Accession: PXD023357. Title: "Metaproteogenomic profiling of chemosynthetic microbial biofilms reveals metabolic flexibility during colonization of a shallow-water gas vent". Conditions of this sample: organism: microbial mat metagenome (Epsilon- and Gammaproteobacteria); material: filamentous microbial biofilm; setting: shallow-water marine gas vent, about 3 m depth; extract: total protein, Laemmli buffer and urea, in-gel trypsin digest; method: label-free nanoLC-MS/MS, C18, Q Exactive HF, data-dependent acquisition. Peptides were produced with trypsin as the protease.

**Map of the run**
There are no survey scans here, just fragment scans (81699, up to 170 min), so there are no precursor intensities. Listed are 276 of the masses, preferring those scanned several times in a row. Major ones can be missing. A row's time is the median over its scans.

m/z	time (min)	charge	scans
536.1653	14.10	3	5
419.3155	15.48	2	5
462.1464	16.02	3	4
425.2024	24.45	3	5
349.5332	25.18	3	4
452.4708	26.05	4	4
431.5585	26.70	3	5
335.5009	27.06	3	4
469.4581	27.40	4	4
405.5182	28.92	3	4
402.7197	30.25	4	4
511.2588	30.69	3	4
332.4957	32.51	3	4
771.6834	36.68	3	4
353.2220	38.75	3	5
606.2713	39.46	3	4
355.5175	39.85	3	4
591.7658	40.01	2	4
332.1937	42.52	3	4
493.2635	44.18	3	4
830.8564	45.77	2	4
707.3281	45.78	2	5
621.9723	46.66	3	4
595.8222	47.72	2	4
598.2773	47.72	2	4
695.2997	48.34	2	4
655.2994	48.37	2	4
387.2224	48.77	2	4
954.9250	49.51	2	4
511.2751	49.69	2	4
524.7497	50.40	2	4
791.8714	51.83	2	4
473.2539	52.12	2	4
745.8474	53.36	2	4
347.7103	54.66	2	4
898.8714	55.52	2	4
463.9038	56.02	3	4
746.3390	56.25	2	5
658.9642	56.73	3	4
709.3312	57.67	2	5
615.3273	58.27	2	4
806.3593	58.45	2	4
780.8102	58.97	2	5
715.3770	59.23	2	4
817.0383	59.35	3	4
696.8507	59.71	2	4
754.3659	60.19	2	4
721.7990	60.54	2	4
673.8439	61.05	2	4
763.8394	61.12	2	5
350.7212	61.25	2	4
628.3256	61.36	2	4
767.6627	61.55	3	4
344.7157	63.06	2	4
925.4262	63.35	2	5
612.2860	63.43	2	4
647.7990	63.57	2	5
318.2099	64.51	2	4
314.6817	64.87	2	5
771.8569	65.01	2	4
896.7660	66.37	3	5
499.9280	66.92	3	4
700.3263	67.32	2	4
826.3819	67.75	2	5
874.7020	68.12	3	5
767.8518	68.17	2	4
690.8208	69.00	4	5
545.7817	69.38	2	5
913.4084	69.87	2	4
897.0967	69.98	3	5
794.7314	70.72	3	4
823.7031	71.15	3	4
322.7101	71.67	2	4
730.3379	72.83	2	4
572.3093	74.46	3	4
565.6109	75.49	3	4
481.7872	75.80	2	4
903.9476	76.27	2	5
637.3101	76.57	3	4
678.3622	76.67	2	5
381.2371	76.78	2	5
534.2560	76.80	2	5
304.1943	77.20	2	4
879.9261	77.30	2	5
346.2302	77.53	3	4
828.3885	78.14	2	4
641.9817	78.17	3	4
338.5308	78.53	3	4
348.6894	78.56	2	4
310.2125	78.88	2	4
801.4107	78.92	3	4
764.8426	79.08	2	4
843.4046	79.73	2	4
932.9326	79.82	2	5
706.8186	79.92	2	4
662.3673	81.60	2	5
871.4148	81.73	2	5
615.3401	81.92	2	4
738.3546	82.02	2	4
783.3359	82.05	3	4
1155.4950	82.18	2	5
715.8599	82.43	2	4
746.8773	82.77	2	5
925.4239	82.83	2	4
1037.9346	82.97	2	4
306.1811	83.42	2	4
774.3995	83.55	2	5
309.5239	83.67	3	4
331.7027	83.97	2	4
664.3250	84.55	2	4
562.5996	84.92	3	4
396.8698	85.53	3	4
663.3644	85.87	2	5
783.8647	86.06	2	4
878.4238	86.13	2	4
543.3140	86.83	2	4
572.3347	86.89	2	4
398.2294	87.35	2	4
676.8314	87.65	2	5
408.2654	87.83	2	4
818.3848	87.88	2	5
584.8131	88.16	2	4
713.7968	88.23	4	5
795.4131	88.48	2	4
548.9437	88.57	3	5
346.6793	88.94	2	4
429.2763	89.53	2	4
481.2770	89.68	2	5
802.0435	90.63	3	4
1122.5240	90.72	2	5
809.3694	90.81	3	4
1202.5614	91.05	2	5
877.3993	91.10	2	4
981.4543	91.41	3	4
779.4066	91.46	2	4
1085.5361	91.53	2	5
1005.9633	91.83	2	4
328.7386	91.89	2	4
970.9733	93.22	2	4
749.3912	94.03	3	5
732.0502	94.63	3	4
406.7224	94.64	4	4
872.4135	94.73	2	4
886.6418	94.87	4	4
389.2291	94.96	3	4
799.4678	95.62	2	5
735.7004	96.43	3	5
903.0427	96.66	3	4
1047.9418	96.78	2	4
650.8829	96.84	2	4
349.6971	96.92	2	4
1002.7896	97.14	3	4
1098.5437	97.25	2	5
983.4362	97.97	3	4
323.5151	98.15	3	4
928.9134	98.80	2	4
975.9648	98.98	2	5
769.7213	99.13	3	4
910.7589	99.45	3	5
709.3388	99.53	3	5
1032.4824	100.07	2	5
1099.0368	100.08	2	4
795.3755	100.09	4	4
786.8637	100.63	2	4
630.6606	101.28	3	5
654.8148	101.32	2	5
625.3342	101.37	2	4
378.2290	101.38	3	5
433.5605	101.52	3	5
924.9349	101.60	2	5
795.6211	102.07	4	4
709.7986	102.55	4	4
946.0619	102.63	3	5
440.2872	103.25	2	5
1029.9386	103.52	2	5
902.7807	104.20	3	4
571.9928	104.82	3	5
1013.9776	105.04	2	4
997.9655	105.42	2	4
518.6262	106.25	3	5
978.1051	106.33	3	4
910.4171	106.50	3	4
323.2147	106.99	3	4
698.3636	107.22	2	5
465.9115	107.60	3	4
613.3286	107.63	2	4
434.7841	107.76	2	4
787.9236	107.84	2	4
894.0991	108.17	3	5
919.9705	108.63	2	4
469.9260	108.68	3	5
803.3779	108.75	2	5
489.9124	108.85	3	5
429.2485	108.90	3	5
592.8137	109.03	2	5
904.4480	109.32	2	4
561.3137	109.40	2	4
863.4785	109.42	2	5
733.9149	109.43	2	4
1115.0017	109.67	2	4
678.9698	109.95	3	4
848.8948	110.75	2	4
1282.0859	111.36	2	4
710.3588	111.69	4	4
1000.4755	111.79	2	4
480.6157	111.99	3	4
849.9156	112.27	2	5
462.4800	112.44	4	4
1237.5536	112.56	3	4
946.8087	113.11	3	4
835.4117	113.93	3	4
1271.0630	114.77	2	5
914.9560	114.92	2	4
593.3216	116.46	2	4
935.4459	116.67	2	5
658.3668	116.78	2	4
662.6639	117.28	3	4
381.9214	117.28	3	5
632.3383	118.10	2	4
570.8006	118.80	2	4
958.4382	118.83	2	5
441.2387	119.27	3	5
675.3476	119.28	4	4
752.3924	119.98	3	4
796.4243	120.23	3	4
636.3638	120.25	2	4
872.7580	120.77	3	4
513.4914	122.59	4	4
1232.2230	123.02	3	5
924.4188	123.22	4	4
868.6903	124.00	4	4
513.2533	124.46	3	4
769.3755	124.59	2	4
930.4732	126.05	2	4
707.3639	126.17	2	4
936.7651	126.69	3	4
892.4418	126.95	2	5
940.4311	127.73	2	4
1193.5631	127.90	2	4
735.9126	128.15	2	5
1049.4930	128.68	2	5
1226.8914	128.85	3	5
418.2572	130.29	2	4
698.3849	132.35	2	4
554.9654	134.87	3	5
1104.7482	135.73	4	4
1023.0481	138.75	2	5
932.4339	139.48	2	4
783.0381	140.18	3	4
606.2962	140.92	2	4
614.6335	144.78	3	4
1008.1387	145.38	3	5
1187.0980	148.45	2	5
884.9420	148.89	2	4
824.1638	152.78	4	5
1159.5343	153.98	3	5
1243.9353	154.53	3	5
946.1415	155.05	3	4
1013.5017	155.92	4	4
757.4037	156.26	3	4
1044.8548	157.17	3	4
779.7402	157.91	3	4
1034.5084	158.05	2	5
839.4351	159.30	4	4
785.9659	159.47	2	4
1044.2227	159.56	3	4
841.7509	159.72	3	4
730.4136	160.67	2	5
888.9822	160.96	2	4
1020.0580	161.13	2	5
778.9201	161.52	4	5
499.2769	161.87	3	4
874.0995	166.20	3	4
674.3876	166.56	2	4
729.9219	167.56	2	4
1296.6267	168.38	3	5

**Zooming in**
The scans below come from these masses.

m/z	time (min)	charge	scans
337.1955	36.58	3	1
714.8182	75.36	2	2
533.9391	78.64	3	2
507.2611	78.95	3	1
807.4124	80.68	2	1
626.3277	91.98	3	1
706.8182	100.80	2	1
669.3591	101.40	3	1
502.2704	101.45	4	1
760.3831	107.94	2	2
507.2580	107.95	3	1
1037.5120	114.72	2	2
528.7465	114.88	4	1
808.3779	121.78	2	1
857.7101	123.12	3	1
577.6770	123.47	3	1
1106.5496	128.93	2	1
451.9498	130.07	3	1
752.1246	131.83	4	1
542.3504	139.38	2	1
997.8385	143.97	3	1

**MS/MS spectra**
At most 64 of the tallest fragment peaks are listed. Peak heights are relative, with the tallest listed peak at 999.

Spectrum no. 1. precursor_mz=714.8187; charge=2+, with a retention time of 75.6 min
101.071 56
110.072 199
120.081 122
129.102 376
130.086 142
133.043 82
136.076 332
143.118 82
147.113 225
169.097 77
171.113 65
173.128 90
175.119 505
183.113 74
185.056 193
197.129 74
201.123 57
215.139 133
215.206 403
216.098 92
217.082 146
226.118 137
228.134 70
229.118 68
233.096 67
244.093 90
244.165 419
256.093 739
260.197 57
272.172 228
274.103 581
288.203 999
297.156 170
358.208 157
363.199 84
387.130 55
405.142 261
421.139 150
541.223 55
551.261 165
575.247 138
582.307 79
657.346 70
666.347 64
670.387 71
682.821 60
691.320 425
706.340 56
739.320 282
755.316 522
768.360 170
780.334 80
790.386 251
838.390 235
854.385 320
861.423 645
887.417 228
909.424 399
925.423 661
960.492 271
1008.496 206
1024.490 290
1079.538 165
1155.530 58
Ranking:
  DSAMVAVGM[+15.9949]GMTSR (confident)
Explained peaks: 175.119 is y1, 185.056 is b2-H2O, 228.134 is int AVG, 256.093 is b3-H2O, 274.103 is b3, 363.199 is y3, 387.130 is b4-H2O, 405.142 is b4, 551.261 is y5, 575.247 is b6, 682.821 is precursor-CH4SO 2+, 691.320 is y7-CH4SO, 755.316 is y7, 790.386 is y8-CH4SO, 854.385 is y8, 861.423 is y9-CH4SO, 925.423 is y9, 960.492 is y10-CH4SO, 1024.490 is y10, 1155.530 is y11

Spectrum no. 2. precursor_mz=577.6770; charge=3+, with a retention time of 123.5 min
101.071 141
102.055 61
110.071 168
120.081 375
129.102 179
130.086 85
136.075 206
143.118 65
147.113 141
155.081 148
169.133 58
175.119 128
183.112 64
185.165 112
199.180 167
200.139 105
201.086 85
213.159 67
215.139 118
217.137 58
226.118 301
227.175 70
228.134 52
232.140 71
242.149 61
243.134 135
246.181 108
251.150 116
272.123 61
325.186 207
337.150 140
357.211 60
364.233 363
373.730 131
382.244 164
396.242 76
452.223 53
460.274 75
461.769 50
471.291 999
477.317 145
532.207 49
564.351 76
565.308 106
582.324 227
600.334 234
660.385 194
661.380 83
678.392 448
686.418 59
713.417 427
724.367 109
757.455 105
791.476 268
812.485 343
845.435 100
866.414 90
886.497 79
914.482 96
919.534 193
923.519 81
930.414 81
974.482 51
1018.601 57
Ranking:
  IIHISNLQVIEPQVK (confident)
Explained peaks: 101.071 is imm. Q, 102.055 is imm. E, 110.071 is imm. H, 129.102 is y1-H2O, 130.086 is y1-NH3, 147.113 is y1, 185.165 is int VI-CO, 199.180 is a2, 200.139 is int NL-CO, 213.159 is int VI, 215.139 is int IE-CO, 226.118 is int PQ, 227.175 is b2, 228.134 is int NL, 242.149 is int LQ, 243.134 is int IE, 246.181 is y2, 251.150 is int IH, 325.186 is int PQV, 357.211 is y6 2+, 364.233 is b3, 396.242 is b7 2+, 452.223 is int HISN, 460.274 is b8 2+, 461.769 is y8-H2O 2+, 471.291 is y4, 477.317 is b4, 564.351 is b5, 582.324 is y5-H2O, 600.334 is y5, 660.385 is b6-H2O, 678.392 is b6, 713.417 is y6, 791.476 is b7, 812.485 is y7, 919.534 is b8, 923.519 is y8-NH3, 1018.601 is b9

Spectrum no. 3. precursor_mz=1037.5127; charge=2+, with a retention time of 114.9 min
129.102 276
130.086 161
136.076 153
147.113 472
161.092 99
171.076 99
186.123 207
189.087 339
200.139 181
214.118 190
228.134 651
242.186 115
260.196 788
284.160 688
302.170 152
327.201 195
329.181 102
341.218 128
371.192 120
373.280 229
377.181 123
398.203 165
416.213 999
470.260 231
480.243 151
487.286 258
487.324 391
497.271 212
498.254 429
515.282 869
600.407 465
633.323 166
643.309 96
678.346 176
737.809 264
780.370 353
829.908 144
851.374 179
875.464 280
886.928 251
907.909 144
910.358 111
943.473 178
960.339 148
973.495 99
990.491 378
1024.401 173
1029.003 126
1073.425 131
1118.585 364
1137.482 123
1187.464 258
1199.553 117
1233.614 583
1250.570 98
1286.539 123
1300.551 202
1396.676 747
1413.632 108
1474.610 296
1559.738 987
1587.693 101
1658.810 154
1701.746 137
Ranking:
  STLNVYYDKDC[+57.0215]DINIIK (tentative)
  STLNVYYDKDC[+57.0215]DLNIIK (tentative)
Explained peaks under the best match: 129.102 is y1-H2O, 130.086 is y1-NH3, 136.076 is imm. Y, 147.113 is y1, 161.092 is a2, 171.076 is b2-H2O, 186.123 is int NV-CO, 189.087 is b2, 200.139 is int LN-CO, 214.118 is int NV, 228.134 is int LN, 242.186 is y2-H2O, 260.196 is y2, 284.160 is b3-H2O, 302.170 is b3, 327.201 is int LNV, 329.181 is int TLN, 341.218 is int INI, 373.280 is y3, 377.181 is int NVY, 398.203 is b4-H2O, 416.213 is b4, 487.286 is a5, 487.324 is y4, 497.271 is b5-H2O, 498.254 is b5-NH3, 515.282 is b5, 600.407 is y5, 678.346 is b6, 737.809 is b12 2+, 780.370 is y12 2+, 829.908 is y13 2+, 851.374 is b14 2+, 875.464 is y7, 886.928 is y14 2+, 907.909 is b15 2+, 943.473 is y15 2+, 990.491 is y8, 1029.003 is precursor-NH3 2+, 1118.585 is y9, 1199.553 is b10, 1233.614 is y10, 1396.676 is y11, 1474.610 is b12, 1559.738 is y12, 1587.693 is b13, 1658.810 is y13, 1701.746 is b14

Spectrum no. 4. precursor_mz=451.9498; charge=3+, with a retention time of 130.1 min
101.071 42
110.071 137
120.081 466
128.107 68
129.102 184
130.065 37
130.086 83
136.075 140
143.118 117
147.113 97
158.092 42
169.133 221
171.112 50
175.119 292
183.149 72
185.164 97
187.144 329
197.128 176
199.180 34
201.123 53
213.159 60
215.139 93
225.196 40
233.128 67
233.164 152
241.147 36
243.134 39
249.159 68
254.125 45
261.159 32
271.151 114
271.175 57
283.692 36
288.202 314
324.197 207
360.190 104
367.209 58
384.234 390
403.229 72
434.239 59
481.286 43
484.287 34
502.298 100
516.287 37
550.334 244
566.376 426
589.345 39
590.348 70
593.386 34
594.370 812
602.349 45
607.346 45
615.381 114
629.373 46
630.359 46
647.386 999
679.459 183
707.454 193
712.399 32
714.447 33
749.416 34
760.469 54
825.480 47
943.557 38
Ranking:
  NRLPILPVYIR (confident)
Explained peaks: 136.075 is imm. Y, 158.092 is y1-NH3, 169.133 is int PV-CO, 175.119 is y1, 197.128 is int PV, 241.147 is b4 2+, 254.125 is b2-NH3, 271.151 is b2, 271.175 is y2-NH3, 288.202 is y2, 324.197 is y5 2+, 360.190 is int PVY, 367.209 is b3-NH3, 384.234 is b3, 434.239 is y3-NH3, 481.286 is b4, 550.334 is y4, 566.376 is a5, 594.370 is b5, 630.359 is y5-NH3, 647.386 is y5, 679.459 is a6, 707.454 is b6, 760.469 is y6

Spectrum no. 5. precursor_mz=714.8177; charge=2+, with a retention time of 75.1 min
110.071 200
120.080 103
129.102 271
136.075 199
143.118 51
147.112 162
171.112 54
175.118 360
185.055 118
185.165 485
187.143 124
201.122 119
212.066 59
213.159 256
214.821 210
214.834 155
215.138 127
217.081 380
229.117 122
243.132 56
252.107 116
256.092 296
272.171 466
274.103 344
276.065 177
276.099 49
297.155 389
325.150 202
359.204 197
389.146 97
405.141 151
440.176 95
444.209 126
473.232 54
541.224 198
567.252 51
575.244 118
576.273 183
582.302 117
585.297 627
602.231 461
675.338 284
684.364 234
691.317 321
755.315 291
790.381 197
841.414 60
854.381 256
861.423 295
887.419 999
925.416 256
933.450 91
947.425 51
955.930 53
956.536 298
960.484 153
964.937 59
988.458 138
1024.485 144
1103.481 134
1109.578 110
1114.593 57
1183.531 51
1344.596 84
The same precursor as scan 1 and at about the same time. A modification may sit on another residue here, which would move the fragments between the two sites. The peaks in common include that scan's b3, b4, b6, y1, y7, y8, y9 and y10.
Ranking:
  DSAMVAVGMGM[+15.9949]TSR (fairly confident)
Explained peaks: 175.118 is y1, 185.055 is b2-H2O, 256.092 is b3-H2O, 274.103 is b3, 405.141 is b4, 567.252 is y5, 575.244 is b6, 691.317 is y7-CH4SO, 755.315 is y7, 790.381 is y8-CH4SO, 854.381 is y8, 861.423 is y9-CH4SO, 925.416 is y9, 960.484 is y10-CH4SO, 1024.485 is y10, 1103.481 is b12-CH4SO

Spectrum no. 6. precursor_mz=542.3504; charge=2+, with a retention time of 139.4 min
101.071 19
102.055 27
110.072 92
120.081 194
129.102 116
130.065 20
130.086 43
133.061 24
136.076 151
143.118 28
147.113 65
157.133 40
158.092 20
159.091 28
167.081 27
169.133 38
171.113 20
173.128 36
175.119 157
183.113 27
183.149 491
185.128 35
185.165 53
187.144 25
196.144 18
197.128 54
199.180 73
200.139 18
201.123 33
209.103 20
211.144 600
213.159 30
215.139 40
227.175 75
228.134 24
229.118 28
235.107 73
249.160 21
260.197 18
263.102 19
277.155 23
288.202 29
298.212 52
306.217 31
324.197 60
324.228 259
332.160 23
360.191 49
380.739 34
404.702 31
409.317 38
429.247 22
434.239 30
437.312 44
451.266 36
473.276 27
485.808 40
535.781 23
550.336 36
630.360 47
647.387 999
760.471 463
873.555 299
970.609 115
Compared with scan 4, the neutral mass is about 270.14 Da lighter. Shared peaks include scan 4's y1, y2, y4, y5, y5 2+ and y6. Shifted by that mass: scan 4's b4 to 211.144 (b2 here), b5 to 324.228 (b3 here), b6 to 437.312 (b4 here).
Ranking:
  LPILPVYIR (confident)
Explained peaks: 136.076 is imm. Y, 158.092 is y1-NH3, 169.133 is int PV-CO, 175.119 is y1, 183.149 is a2, 197.128 is int PV, 199.180 is int IL-CO, 211.144 is b2, 227.175 is int IL, 249.160 is int YI-CO, 277.155 is int YI, 288.202 is y2, 306.217 is b3-H2O, 324.197 is y5 2+, 324.228 is b3, 360.191 is int PVY, 380.739 is y6 2+, 409.317 is a4, 434.239 is y3-NH3, 437.312 is b4, 451.266 is y3, 473.276 is int LPVY, 485.808 is y8 2+, 550.336 is y4, 630.360 is y5-NH3, 647.387 is y5, 760.471 is y6, 873.555 is y7, 970.609 is y8

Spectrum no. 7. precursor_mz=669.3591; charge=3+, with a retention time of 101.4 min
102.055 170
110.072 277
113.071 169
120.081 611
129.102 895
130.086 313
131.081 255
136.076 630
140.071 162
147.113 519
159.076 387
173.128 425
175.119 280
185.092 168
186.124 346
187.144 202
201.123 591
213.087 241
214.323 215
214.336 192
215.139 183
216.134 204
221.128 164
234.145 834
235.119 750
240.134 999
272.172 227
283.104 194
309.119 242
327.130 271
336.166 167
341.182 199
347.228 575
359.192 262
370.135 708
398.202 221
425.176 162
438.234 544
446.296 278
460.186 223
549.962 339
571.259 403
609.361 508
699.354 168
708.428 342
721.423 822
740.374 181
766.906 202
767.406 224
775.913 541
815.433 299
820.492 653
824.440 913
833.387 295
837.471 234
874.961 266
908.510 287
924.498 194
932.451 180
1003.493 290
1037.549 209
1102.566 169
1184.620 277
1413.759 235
Ranking:
  GTVTPHTKFEAEVYVLSK (confident)
Explained peaks: 102.055 is imm. E, 110.072 is imm. H, 120.081 is imm. F, 129.102 is y1-H2O, 130.086 is y1-NH3, 131.081 is a2, 136.076 is imm. Y, 147.113 is y1, 159.076 is b2, 173.128 is int TV-CO, 201.123 is int TV, 215.139 is y4-NH3 2+, 216.134 is y2-H2O, 234.145 is y2, 235.119 is int PH, 240.134 is b3-H2O, 336.166 is int TPH, 341.182 is b4-H2O, 347.228 is y3, 359.192 is b4, 438.234 is b5-H2O, 446.296 is y4, 609.361 is y5, 699.354 is b13 2+, 708.428 is y6, 740.374 is int PHTKFE, 766.906 is y13-H2O 2+, 767.406 is y13-NH3 2+, 775.913 is y13 2+, 815.433 is y14-H2O 2+, 824.440 is y14 2+, 837.471 is y7, 874.961 is y15 2+, 908.510 is y8, 924.498 is y16 2+, 1037.549 is y9, 1184.620 is y10, 1413.759 is y12

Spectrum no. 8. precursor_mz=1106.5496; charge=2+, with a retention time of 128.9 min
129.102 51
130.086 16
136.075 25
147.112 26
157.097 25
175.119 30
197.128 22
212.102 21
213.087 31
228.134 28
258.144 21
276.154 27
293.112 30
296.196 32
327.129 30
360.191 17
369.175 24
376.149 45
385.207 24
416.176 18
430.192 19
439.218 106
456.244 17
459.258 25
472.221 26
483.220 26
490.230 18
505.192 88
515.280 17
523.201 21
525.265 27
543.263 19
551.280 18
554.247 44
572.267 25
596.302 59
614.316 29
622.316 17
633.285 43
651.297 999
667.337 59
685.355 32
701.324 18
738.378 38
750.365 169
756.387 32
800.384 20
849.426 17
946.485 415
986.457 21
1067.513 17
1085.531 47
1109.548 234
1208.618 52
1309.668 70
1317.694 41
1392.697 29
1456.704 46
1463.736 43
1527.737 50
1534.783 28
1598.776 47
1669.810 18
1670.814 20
Ranking:
  GVLN[+0.9840]GTAAAM[+15.9949]TVYPVVPDYEK (confident)
Explained peaks: 129.102 is a2, 130.086 is y1-NH3, 136.075 is imm. Y, 147.112 is y1, 157.097 is b2, 197.128 is int PV, 213.087 is int PD, 258.144 is y2-H2O, 276.154 is y2, 293.112 is int YE, 296.196 is int PVV, 360.191 is int VYP, 376.149 is int PDY, 385.207 is b4, 439.218 is y3, 459.258 is int VYPV, 505.192 is int PDYE, 525.265 is b6-H2O, 554.247 is y4, 596.302 is b7-H2O, 614.316 is b7, 633.285 is y5-H2O, 651.297 is y5, 667.337 is b8-H2O, 685.355 is b8, 738.378 is b9-H2O, 750.365 is y6, 756.387 is b9, 849.426 is y7, 946.485 is y8, 986.457 is b11-H2O, 1085.531 is b12-H2O, 1109.548 is y9, 1208.618 is y10, 1309.668 is y11, 1392.697 is y12-CH4SO, 1456.704 is y12, 1463.736 is y13-CH4SO, 1527.737 is y13, 1534.783 is y14-CH4SO, 1598.776 is y14, 1669.810 is y15, 1670.814 is y15 isotope

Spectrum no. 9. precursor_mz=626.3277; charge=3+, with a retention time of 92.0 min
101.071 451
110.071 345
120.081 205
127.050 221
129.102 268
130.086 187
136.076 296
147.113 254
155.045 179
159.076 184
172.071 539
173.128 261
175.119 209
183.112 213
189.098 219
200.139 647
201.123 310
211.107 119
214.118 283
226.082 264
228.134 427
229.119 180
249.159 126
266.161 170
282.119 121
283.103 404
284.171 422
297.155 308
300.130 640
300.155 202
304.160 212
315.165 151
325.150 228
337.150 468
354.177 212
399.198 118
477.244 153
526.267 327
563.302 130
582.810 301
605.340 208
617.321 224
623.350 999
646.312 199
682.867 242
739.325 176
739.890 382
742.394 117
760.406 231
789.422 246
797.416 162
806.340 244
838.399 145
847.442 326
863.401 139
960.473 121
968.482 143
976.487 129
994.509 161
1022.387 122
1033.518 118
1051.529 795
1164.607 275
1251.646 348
Ranking:
  AIDKGM[+15.9949]VIKNVQLEHK with a potassium ion in place of a proton (+37.956 Da) (unlocalised) (tentative)
  LNSPLTM[+15.9949]GQDIKSLTDK (doubtful)
Explained peaks under the best match: 101.071 is imm. Q, 110.071 is imm. H, 129.102 is y1-H2O, 130.086 is y1-NH3, 147.113 is y1, 266.161 is y2-H2O, 284.171 is y2, 300.155 is b3, 789.422 is y13 2+, 1033.518 is y8

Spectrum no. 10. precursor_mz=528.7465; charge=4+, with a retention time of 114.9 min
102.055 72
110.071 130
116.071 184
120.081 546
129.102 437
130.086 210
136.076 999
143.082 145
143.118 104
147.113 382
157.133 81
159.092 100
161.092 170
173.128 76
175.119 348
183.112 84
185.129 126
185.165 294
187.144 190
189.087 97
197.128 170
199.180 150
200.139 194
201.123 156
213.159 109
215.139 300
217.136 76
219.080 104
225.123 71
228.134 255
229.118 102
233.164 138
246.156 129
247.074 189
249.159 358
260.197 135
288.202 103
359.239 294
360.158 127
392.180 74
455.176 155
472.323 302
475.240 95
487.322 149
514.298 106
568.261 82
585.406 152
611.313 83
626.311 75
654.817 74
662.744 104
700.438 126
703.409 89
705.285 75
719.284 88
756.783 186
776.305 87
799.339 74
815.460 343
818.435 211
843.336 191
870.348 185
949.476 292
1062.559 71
Ranking:
  STLNVYYDKDC[+57.0215]DINIIK and a calcium ion in place of two protons (+37.947 Da), position not fixed by the fragments (doubtful)
  STLNVYYDKDC[+57.0215]DLNIIK with a calcium ion in place of two protons (+37.947 Da); the site is not settled (doubtful)
Explained peaks under the best match: 129.102 is y1-H2O, 130.086 is y1-NH3, 136.076 is imm. Y, 147.113 is y1, 161.092 is a2, 187.144 is y3 2+, 189.087 is b2, 260.197 is y2, 487.322 is y4, 756.783 is b12 2+, 799.339 is y12 2+, 870.348 is b14 2+

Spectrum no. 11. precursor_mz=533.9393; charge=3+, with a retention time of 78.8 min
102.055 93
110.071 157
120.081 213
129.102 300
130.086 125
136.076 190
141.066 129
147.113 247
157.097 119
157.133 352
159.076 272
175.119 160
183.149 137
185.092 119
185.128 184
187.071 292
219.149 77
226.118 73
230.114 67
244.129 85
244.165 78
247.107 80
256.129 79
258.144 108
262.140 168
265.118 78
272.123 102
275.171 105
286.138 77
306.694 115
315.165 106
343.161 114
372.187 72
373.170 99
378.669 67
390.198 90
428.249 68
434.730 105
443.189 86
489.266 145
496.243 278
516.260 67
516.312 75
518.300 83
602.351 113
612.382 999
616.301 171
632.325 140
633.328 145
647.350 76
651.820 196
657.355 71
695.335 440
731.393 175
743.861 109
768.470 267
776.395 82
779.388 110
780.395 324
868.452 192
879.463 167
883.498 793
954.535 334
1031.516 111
Ranking:
  LPSAAEYHEIVQDK (confident)
Explained peaks: 102.055 is imm. E, 110.071 is imm. H, 129.102 is y1-H2O, 130.086 is y1-NH3, 136.076 is imm. Y, 147.113 is y1, 183.149 is a2, 230.114 is int SAA, 244.129 is y2-H2O, 256.129 is int PSA, 262.140 is y2, 272.123 is int AAE, 343.161 is int VQD, 372.187 is y3-H2O, 373.170 is y3-NH3, 390.198 is y3, 434.730 is y7 2+, 489.266 is y4, 496.243 is y13 3+, 516.260 is y8 2+, 602.351 is y5, 616.301 is y10 2+, 651.820 is y11 2+, 695.335 is y12 2+, 731.393 is y6, 743.861 is y13 2+, 868.452 is y7, 1031.516 is y8

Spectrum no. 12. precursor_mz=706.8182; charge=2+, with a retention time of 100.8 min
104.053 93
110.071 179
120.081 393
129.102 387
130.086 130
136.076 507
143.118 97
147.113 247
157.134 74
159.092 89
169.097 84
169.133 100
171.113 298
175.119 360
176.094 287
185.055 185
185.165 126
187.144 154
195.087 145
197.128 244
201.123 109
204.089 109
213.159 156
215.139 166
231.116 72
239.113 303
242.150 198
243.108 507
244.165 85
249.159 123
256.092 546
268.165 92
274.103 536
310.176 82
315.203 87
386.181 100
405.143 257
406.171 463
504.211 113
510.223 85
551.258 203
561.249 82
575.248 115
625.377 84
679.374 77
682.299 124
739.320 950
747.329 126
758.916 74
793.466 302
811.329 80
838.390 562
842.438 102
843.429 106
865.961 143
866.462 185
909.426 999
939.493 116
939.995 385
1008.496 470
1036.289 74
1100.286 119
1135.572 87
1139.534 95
Compared with scan 5, the neutral mass is about 16.00 Da lighter. Recurring here: that scan's b3, b4, b6 and y1. Moved by the same mass: that scan's y5 to 551.258, y7 to 739.320, y8 to 838.390, y9 to 909.426, y10 to 1008.496.
Ranking:
  DSAMVAVGMGMTSR (confident)
Explained peaks: 104.053 is imm. M, 175.119 is y1, 185.055 is b2-H2O, 256.092 is b3-H2O, 274.103 is b3, 405.143 is b4, 504.211 is b5, 551.258 is y5, 575.248 is b6, 682.299 is y6, 739.320 is y7, 838.390 is y8, 909.426 is y9, 1008.496 is y10, 1139.534 is y11

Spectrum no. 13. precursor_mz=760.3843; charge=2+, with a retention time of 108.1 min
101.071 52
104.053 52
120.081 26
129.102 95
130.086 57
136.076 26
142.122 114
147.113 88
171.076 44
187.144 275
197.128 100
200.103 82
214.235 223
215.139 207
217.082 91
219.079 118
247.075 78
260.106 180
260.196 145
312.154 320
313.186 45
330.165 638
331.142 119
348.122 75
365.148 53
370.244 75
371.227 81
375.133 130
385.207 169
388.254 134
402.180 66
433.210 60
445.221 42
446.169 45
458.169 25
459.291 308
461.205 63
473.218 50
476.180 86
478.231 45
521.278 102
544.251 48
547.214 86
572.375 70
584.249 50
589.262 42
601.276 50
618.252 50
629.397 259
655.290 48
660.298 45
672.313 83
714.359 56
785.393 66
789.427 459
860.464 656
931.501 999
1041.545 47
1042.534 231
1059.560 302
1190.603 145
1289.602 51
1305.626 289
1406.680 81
Ranking: none found

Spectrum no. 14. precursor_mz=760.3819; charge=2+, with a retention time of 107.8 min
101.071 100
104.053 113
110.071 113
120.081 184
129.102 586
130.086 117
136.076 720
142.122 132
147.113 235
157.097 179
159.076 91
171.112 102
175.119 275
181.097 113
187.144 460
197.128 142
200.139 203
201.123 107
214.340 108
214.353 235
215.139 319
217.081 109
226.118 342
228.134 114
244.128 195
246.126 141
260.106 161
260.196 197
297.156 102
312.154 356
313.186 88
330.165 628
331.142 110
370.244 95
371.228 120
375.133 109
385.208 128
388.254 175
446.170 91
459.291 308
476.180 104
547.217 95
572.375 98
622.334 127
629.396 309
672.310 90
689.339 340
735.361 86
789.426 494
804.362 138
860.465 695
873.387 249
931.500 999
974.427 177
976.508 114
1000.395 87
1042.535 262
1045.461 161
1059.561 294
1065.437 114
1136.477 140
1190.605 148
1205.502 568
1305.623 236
Ranking: none found

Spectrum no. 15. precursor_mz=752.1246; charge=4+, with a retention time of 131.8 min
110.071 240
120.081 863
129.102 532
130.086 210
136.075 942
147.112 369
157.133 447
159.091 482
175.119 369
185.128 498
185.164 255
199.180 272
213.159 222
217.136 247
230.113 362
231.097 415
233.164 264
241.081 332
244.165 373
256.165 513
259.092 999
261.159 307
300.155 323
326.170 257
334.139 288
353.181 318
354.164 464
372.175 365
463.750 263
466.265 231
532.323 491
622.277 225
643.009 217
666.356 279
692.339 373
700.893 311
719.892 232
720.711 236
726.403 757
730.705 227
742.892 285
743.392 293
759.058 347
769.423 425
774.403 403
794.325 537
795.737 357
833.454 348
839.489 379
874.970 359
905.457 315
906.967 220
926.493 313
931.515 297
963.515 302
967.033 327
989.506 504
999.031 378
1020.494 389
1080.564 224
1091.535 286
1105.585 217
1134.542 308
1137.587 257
Ranking:
  EEIMTQNYALM[+15.9949]QHFVLVTQGMRPPR (fairly confident)
Explained peaks: 110.071 is imm. H, 120.081 is imm. F, 136.075 is imm. Y, 175.119 is y1, 231.097 is a2, 241.081 is b2-H2O, 259.092 is b2, 354.164 is b3-H2O, 372.175 is b3, 666.356 is y17 3+, 700.893 is y12 2+, 720.711 is y18 3+, 769.423 is y13 2+, 833.454 is y14 2+, 874.970 is y15-CH4SO 2+, 906.967 is y15 2+, 931.515 is y16-CH4SO 2+, 963.515 is y16 2+, 967.033 is y17-CH4SO 2+, 999.031 is y17 2+, 1080.564 is y18 2+, 1105.585 is y19-CH4SO 2+, 1137.587 is y19 2+

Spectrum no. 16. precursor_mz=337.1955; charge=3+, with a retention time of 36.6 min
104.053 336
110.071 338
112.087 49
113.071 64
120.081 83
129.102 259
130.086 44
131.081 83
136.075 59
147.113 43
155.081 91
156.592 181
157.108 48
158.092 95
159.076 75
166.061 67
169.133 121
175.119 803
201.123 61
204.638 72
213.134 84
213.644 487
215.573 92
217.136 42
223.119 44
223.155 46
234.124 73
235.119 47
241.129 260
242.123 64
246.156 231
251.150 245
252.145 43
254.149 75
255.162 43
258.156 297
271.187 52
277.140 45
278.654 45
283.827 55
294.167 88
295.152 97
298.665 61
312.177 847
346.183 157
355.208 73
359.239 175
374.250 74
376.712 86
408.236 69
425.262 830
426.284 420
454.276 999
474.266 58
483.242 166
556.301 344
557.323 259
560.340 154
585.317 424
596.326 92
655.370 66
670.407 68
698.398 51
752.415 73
Ranking:
  SR[+14.0157]PVMLHR (tentative)
  SR[+14.0157]PVMIHR (tentative)
Explained peaks under the best match: 104.053 is imm. M, 110.071 is imm. H, 112.087 is imm. R-NH3, 156.592 is y2 2+, 157.108 is y1-H2O, 158.092 is y1-NH3, 175.119 is y1, 213.134 is y3 2+, 223.155 is int LH-CO, 241.129 is b2-NH3, 251.150 is int LH, 258.156 is b2, 278.654 is y4 2+, 294.167 is y2-H2O, 295.152 is y2-NH3, 312.177 is y2, 355.208 is b3, 376.712 is y6 2+, 408.236 is y3-NH3, 425.262 is y3, 426.284 is a4, 454.276 is b4, 556.301 is y4, 557.323 is a5, 585.317 is b5, 655.370 is y5, 670.407 is a6, 698.398 is b6, 752.415 is y6

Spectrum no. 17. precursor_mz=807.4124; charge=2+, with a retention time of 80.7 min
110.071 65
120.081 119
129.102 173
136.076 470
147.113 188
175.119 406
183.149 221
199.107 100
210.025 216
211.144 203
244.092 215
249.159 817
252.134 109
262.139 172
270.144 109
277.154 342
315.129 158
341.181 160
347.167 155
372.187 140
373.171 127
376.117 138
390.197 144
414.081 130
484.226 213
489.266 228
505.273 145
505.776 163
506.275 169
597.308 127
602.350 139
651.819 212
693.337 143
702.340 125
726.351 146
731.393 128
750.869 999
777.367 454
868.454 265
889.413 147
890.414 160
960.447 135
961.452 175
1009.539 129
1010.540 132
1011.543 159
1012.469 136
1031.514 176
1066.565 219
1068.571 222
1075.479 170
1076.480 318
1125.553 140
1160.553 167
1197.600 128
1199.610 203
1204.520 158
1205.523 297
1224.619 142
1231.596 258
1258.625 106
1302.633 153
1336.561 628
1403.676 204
Ranking: no reliable match

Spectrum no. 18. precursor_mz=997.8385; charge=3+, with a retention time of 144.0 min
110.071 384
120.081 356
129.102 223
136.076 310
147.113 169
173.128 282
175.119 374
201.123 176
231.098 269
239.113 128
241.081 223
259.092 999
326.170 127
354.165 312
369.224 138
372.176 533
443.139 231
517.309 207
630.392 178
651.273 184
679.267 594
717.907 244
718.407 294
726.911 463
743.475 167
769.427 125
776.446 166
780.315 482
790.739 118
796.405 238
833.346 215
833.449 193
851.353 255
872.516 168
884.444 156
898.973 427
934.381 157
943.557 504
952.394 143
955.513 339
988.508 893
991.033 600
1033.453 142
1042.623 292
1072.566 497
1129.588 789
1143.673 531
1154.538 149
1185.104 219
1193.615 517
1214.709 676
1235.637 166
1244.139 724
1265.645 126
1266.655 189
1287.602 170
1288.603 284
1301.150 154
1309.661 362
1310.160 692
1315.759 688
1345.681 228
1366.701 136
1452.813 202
Ranking:
  EEIMTQNYALMQHFVLVTQGMRPPR with an M+2 precursor (confident)
Explained peaks: 110.071 is imm. H, 120.081 is imm. F, 136.076 is imm. Y, 173.128 is int VT-CO, 175.119 is y1, 201.123 is int VT, 231.098 is a2, 241.081 is b2-H2O, 259.092 is b2, 354.165 is b3-H2O, 369.224 is y3, 372.176 is b3, 769.427 is y13 2+, 833.449 is y14 2+, 898.973 is y15 2+, 955.513 is y16 2+, 991.033 is y17 2+, 1072.566 is y18 2+, 1129.588 is y19 2+, 1185.104 is y20-NH3 2+, 1193.615 is y20 2+, 1235.637 is y21-NH3 2+, 1244.139 is y21 2+, 1301.150 is y22-NH3 2+, 1309.661 is y22 2+, 1310.160 is y22 2+ isotope

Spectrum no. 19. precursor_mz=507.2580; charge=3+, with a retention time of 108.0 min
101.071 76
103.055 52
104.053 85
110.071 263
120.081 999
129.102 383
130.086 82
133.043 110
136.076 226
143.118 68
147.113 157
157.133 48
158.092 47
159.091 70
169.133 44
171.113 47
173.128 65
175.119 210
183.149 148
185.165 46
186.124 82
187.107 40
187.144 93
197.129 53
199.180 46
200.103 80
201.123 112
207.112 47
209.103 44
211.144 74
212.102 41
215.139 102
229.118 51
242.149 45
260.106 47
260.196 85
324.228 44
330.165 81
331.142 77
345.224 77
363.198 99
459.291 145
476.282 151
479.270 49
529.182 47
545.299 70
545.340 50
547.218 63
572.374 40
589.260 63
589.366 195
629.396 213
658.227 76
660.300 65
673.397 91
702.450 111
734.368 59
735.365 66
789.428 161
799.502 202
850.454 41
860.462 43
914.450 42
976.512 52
Ranking: none found

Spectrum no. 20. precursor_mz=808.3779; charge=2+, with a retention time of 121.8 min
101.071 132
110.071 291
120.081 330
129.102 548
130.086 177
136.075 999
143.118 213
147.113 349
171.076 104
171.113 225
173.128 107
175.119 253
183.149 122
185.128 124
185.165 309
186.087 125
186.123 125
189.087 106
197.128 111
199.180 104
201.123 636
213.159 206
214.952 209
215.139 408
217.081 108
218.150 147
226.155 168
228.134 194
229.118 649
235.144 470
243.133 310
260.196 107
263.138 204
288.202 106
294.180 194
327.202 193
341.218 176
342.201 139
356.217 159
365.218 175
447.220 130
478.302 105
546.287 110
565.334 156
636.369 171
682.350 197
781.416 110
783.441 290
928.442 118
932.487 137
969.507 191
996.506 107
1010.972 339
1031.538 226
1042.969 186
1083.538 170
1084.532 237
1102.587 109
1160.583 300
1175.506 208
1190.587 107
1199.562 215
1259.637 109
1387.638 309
Ranking:
  VESTDDGEFASLAFK (confident)
Explained peaks: 120.081 is imm. F, 129.102 is y1-H2O, 130.086 is y1-NH3, 147.113 is y1, 201.123 is a2, 229.118 is b2, 294.180 is y2, 365.218 is y3, 478.302 is y4, 565.334 is y5, 636.369 is y6, 783.441 is y7, 969.507 is y9, 1084.532 is y10, 1199.562 is y11, 1387.638 is y13

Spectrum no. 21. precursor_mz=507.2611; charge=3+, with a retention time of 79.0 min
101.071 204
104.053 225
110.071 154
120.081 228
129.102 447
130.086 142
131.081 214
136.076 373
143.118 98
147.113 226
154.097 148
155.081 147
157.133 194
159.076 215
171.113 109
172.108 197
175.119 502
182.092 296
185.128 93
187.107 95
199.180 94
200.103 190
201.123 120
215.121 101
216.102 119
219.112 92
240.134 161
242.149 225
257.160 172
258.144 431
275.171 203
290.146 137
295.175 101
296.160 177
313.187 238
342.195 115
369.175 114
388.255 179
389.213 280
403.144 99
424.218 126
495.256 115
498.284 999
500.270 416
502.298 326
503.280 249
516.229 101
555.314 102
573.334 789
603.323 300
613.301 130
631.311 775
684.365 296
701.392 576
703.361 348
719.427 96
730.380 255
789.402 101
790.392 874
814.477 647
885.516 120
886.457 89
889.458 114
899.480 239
Ranking:
  KEELMVSAEDLQK (confident)
Explained peaks: 101.071 is imm. Q, 104.053 is imm. M, 129.102 is y1-H2O, 130.086 is y1-NH3, 147.113 is y1, 240.134 is b2-H2O, 257.160 is y2-H2O, 258.144 is b2, 275.171 is y2, 369.175 is b3-H2O, 388.255 is y3, 403.144 is int SAED, 500.270 is b4, 503.280 is y4, 613.301 is b5-H2O, 631.311 is b5, 703.361 is y6, 730.380 is b6, 790.392 is y7, 889.458 is y8

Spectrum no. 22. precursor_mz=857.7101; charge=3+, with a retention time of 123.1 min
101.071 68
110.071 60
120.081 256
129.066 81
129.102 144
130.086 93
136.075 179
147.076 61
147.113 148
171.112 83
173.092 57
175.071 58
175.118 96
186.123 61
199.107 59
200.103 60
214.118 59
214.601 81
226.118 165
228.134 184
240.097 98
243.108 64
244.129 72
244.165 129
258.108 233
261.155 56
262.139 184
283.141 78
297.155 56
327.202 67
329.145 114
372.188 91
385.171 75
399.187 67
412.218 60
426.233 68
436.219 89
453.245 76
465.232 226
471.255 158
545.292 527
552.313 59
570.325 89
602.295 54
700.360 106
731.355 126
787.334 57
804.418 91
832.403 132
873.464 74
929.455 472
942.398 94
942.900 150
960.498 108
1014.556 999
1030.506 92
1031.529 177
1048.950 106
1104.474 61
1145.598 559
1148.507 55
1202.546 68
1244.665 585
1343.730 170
Ranking:
  SSTAQNVYFSFDGDTPTGEPSVDK with a sodium ion in place of a proton (+21.982 Da) (unlocalised) (fairly confident)
Explained peaks: 101.071 is imm. Q, 120.081 is imm. F, 129.102 is y1-H2O, 130.086 is y1-NH3, 136.075 is imm. Y, 147.076 is a2, 147.113 is y1, 175.071 is b2, 244.129 is y2-H2O, 258.108 is b3-H2O, 262.139 is y2, 329.145 is b4-H2O, 385.171 is int PTGE, 399.187 is int PSVD, 465.232 is y9 2+, 545.292 is y5, 731.355 is y7, 787.334 is y15 2+, 832.403 is y8, 929.455 is y9, 942.398 is y17 2+, 942.900 is y17 2+ isotope, 1030.506 is y10, 1048.950 is y19 2+, 1104.474 is y20-NH3 2+, 1148.507 is y21 2+, 1202.546 is y12

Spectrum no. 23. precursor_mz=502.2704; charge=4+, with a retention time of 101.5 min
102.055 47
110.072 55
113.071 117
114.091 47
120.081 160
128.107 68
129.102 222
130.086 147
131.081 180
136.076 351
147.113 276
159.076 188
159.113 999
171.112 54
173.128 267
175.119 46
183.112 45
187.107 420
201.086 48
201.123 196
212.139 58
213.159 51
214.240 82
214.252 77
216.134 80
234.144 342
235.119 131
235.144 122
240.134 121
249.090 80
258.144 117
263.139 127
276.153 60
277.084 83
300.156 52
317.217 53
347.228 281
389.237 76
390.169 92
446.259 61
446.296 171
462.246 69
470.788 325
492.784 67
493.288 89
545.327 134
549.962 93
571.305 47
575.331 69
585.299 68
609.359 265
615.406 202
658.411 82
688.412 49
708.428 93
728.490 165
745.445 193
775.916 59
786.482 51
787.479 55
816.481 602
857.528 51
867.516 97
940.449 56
The same neutral mass as scan 7, in a different charge state and at about the same time. Recurring here: scan 7's b2, y1, y2, y3, y4, y5, y6 and y13 2+.
Ranking:
  GTVTPHTKFEAEVYVLSK (confident)
Explained peaks: 102.055 is imm. E, 110.072 is imm. H, 120.081 is imm. F, 129.102 is y1-H2O, 130.086 is y1-NH3, 131.081 is a2, 136.076 is imm. Y, 147.113 is y1, 159.076 is b2, 216.134 is y2-H2O, 234.144 is y2, 240.134 is b3-H2O, 258.144 is b3, 300.156 is int AEV, 347.228 is y3, 446.296 is y4, 549.962 is y14 3+, 585.299 is b11 2+, 609.359 is y5, 708.428 is y6, 775.916 is y13 2+

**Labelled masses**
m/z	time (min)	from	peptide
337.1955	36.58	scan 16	SR[+14.0157]PVMLHR (I or L uncertain)
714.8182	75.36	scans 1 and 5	DSAMVAVGM[+15.9949]GMTSR
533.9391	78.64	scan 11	LPSAAEYHEIVQDK
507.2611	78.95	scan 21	KEELMVSAEDLQK
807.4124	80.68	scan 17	no label
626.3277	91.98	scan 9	AIDKGM[+15.9949]VIKNVQLEHK with a potassium ion in place of a proton (+37.956 Da); the site is not settled (only a guess)
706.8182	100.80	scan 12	DSAMVAVGMGMTSR
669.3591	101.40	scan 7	GTVTPHTKFEAEVYVLSK
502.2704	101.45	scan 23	GTVTPHTKFEAEVYVLSK
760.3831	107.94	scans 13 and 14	no label
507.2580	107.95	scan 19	no label
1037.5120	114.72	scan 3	STLNVYYDKDC[+57.0215]DINIIK (I or L uncertain)
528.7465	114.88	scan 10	STLNVYYDKDC[+57.0215]DINIIK + a calcium ion in place of two protons (+37.947 Da) (site open) (only a guess)
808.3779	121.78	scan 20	VESTDDGEFASLAFK
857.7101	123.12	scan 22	SSTAQNVYFSFDGDTPTGEPSVDK plus a sodium ion in place of a proton (+21.982 Da), site not determined
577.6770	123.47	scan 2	IIHISNLQVIEPQVK
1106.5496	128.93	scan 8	GVLN[+0.9840]GTAAAM[+15.9949]TVYPVVPDYEK
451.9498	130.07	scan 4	NRLPILPVYIR
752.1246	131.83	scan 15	EEIMTQNYALM[+15.9949]QHFVLVTQGMRPPR
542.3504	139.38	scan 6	LPILPVYIR
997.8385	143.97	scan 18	EEIMTQNYALMQHFVLVTQGMRPPR with an M+2 precursor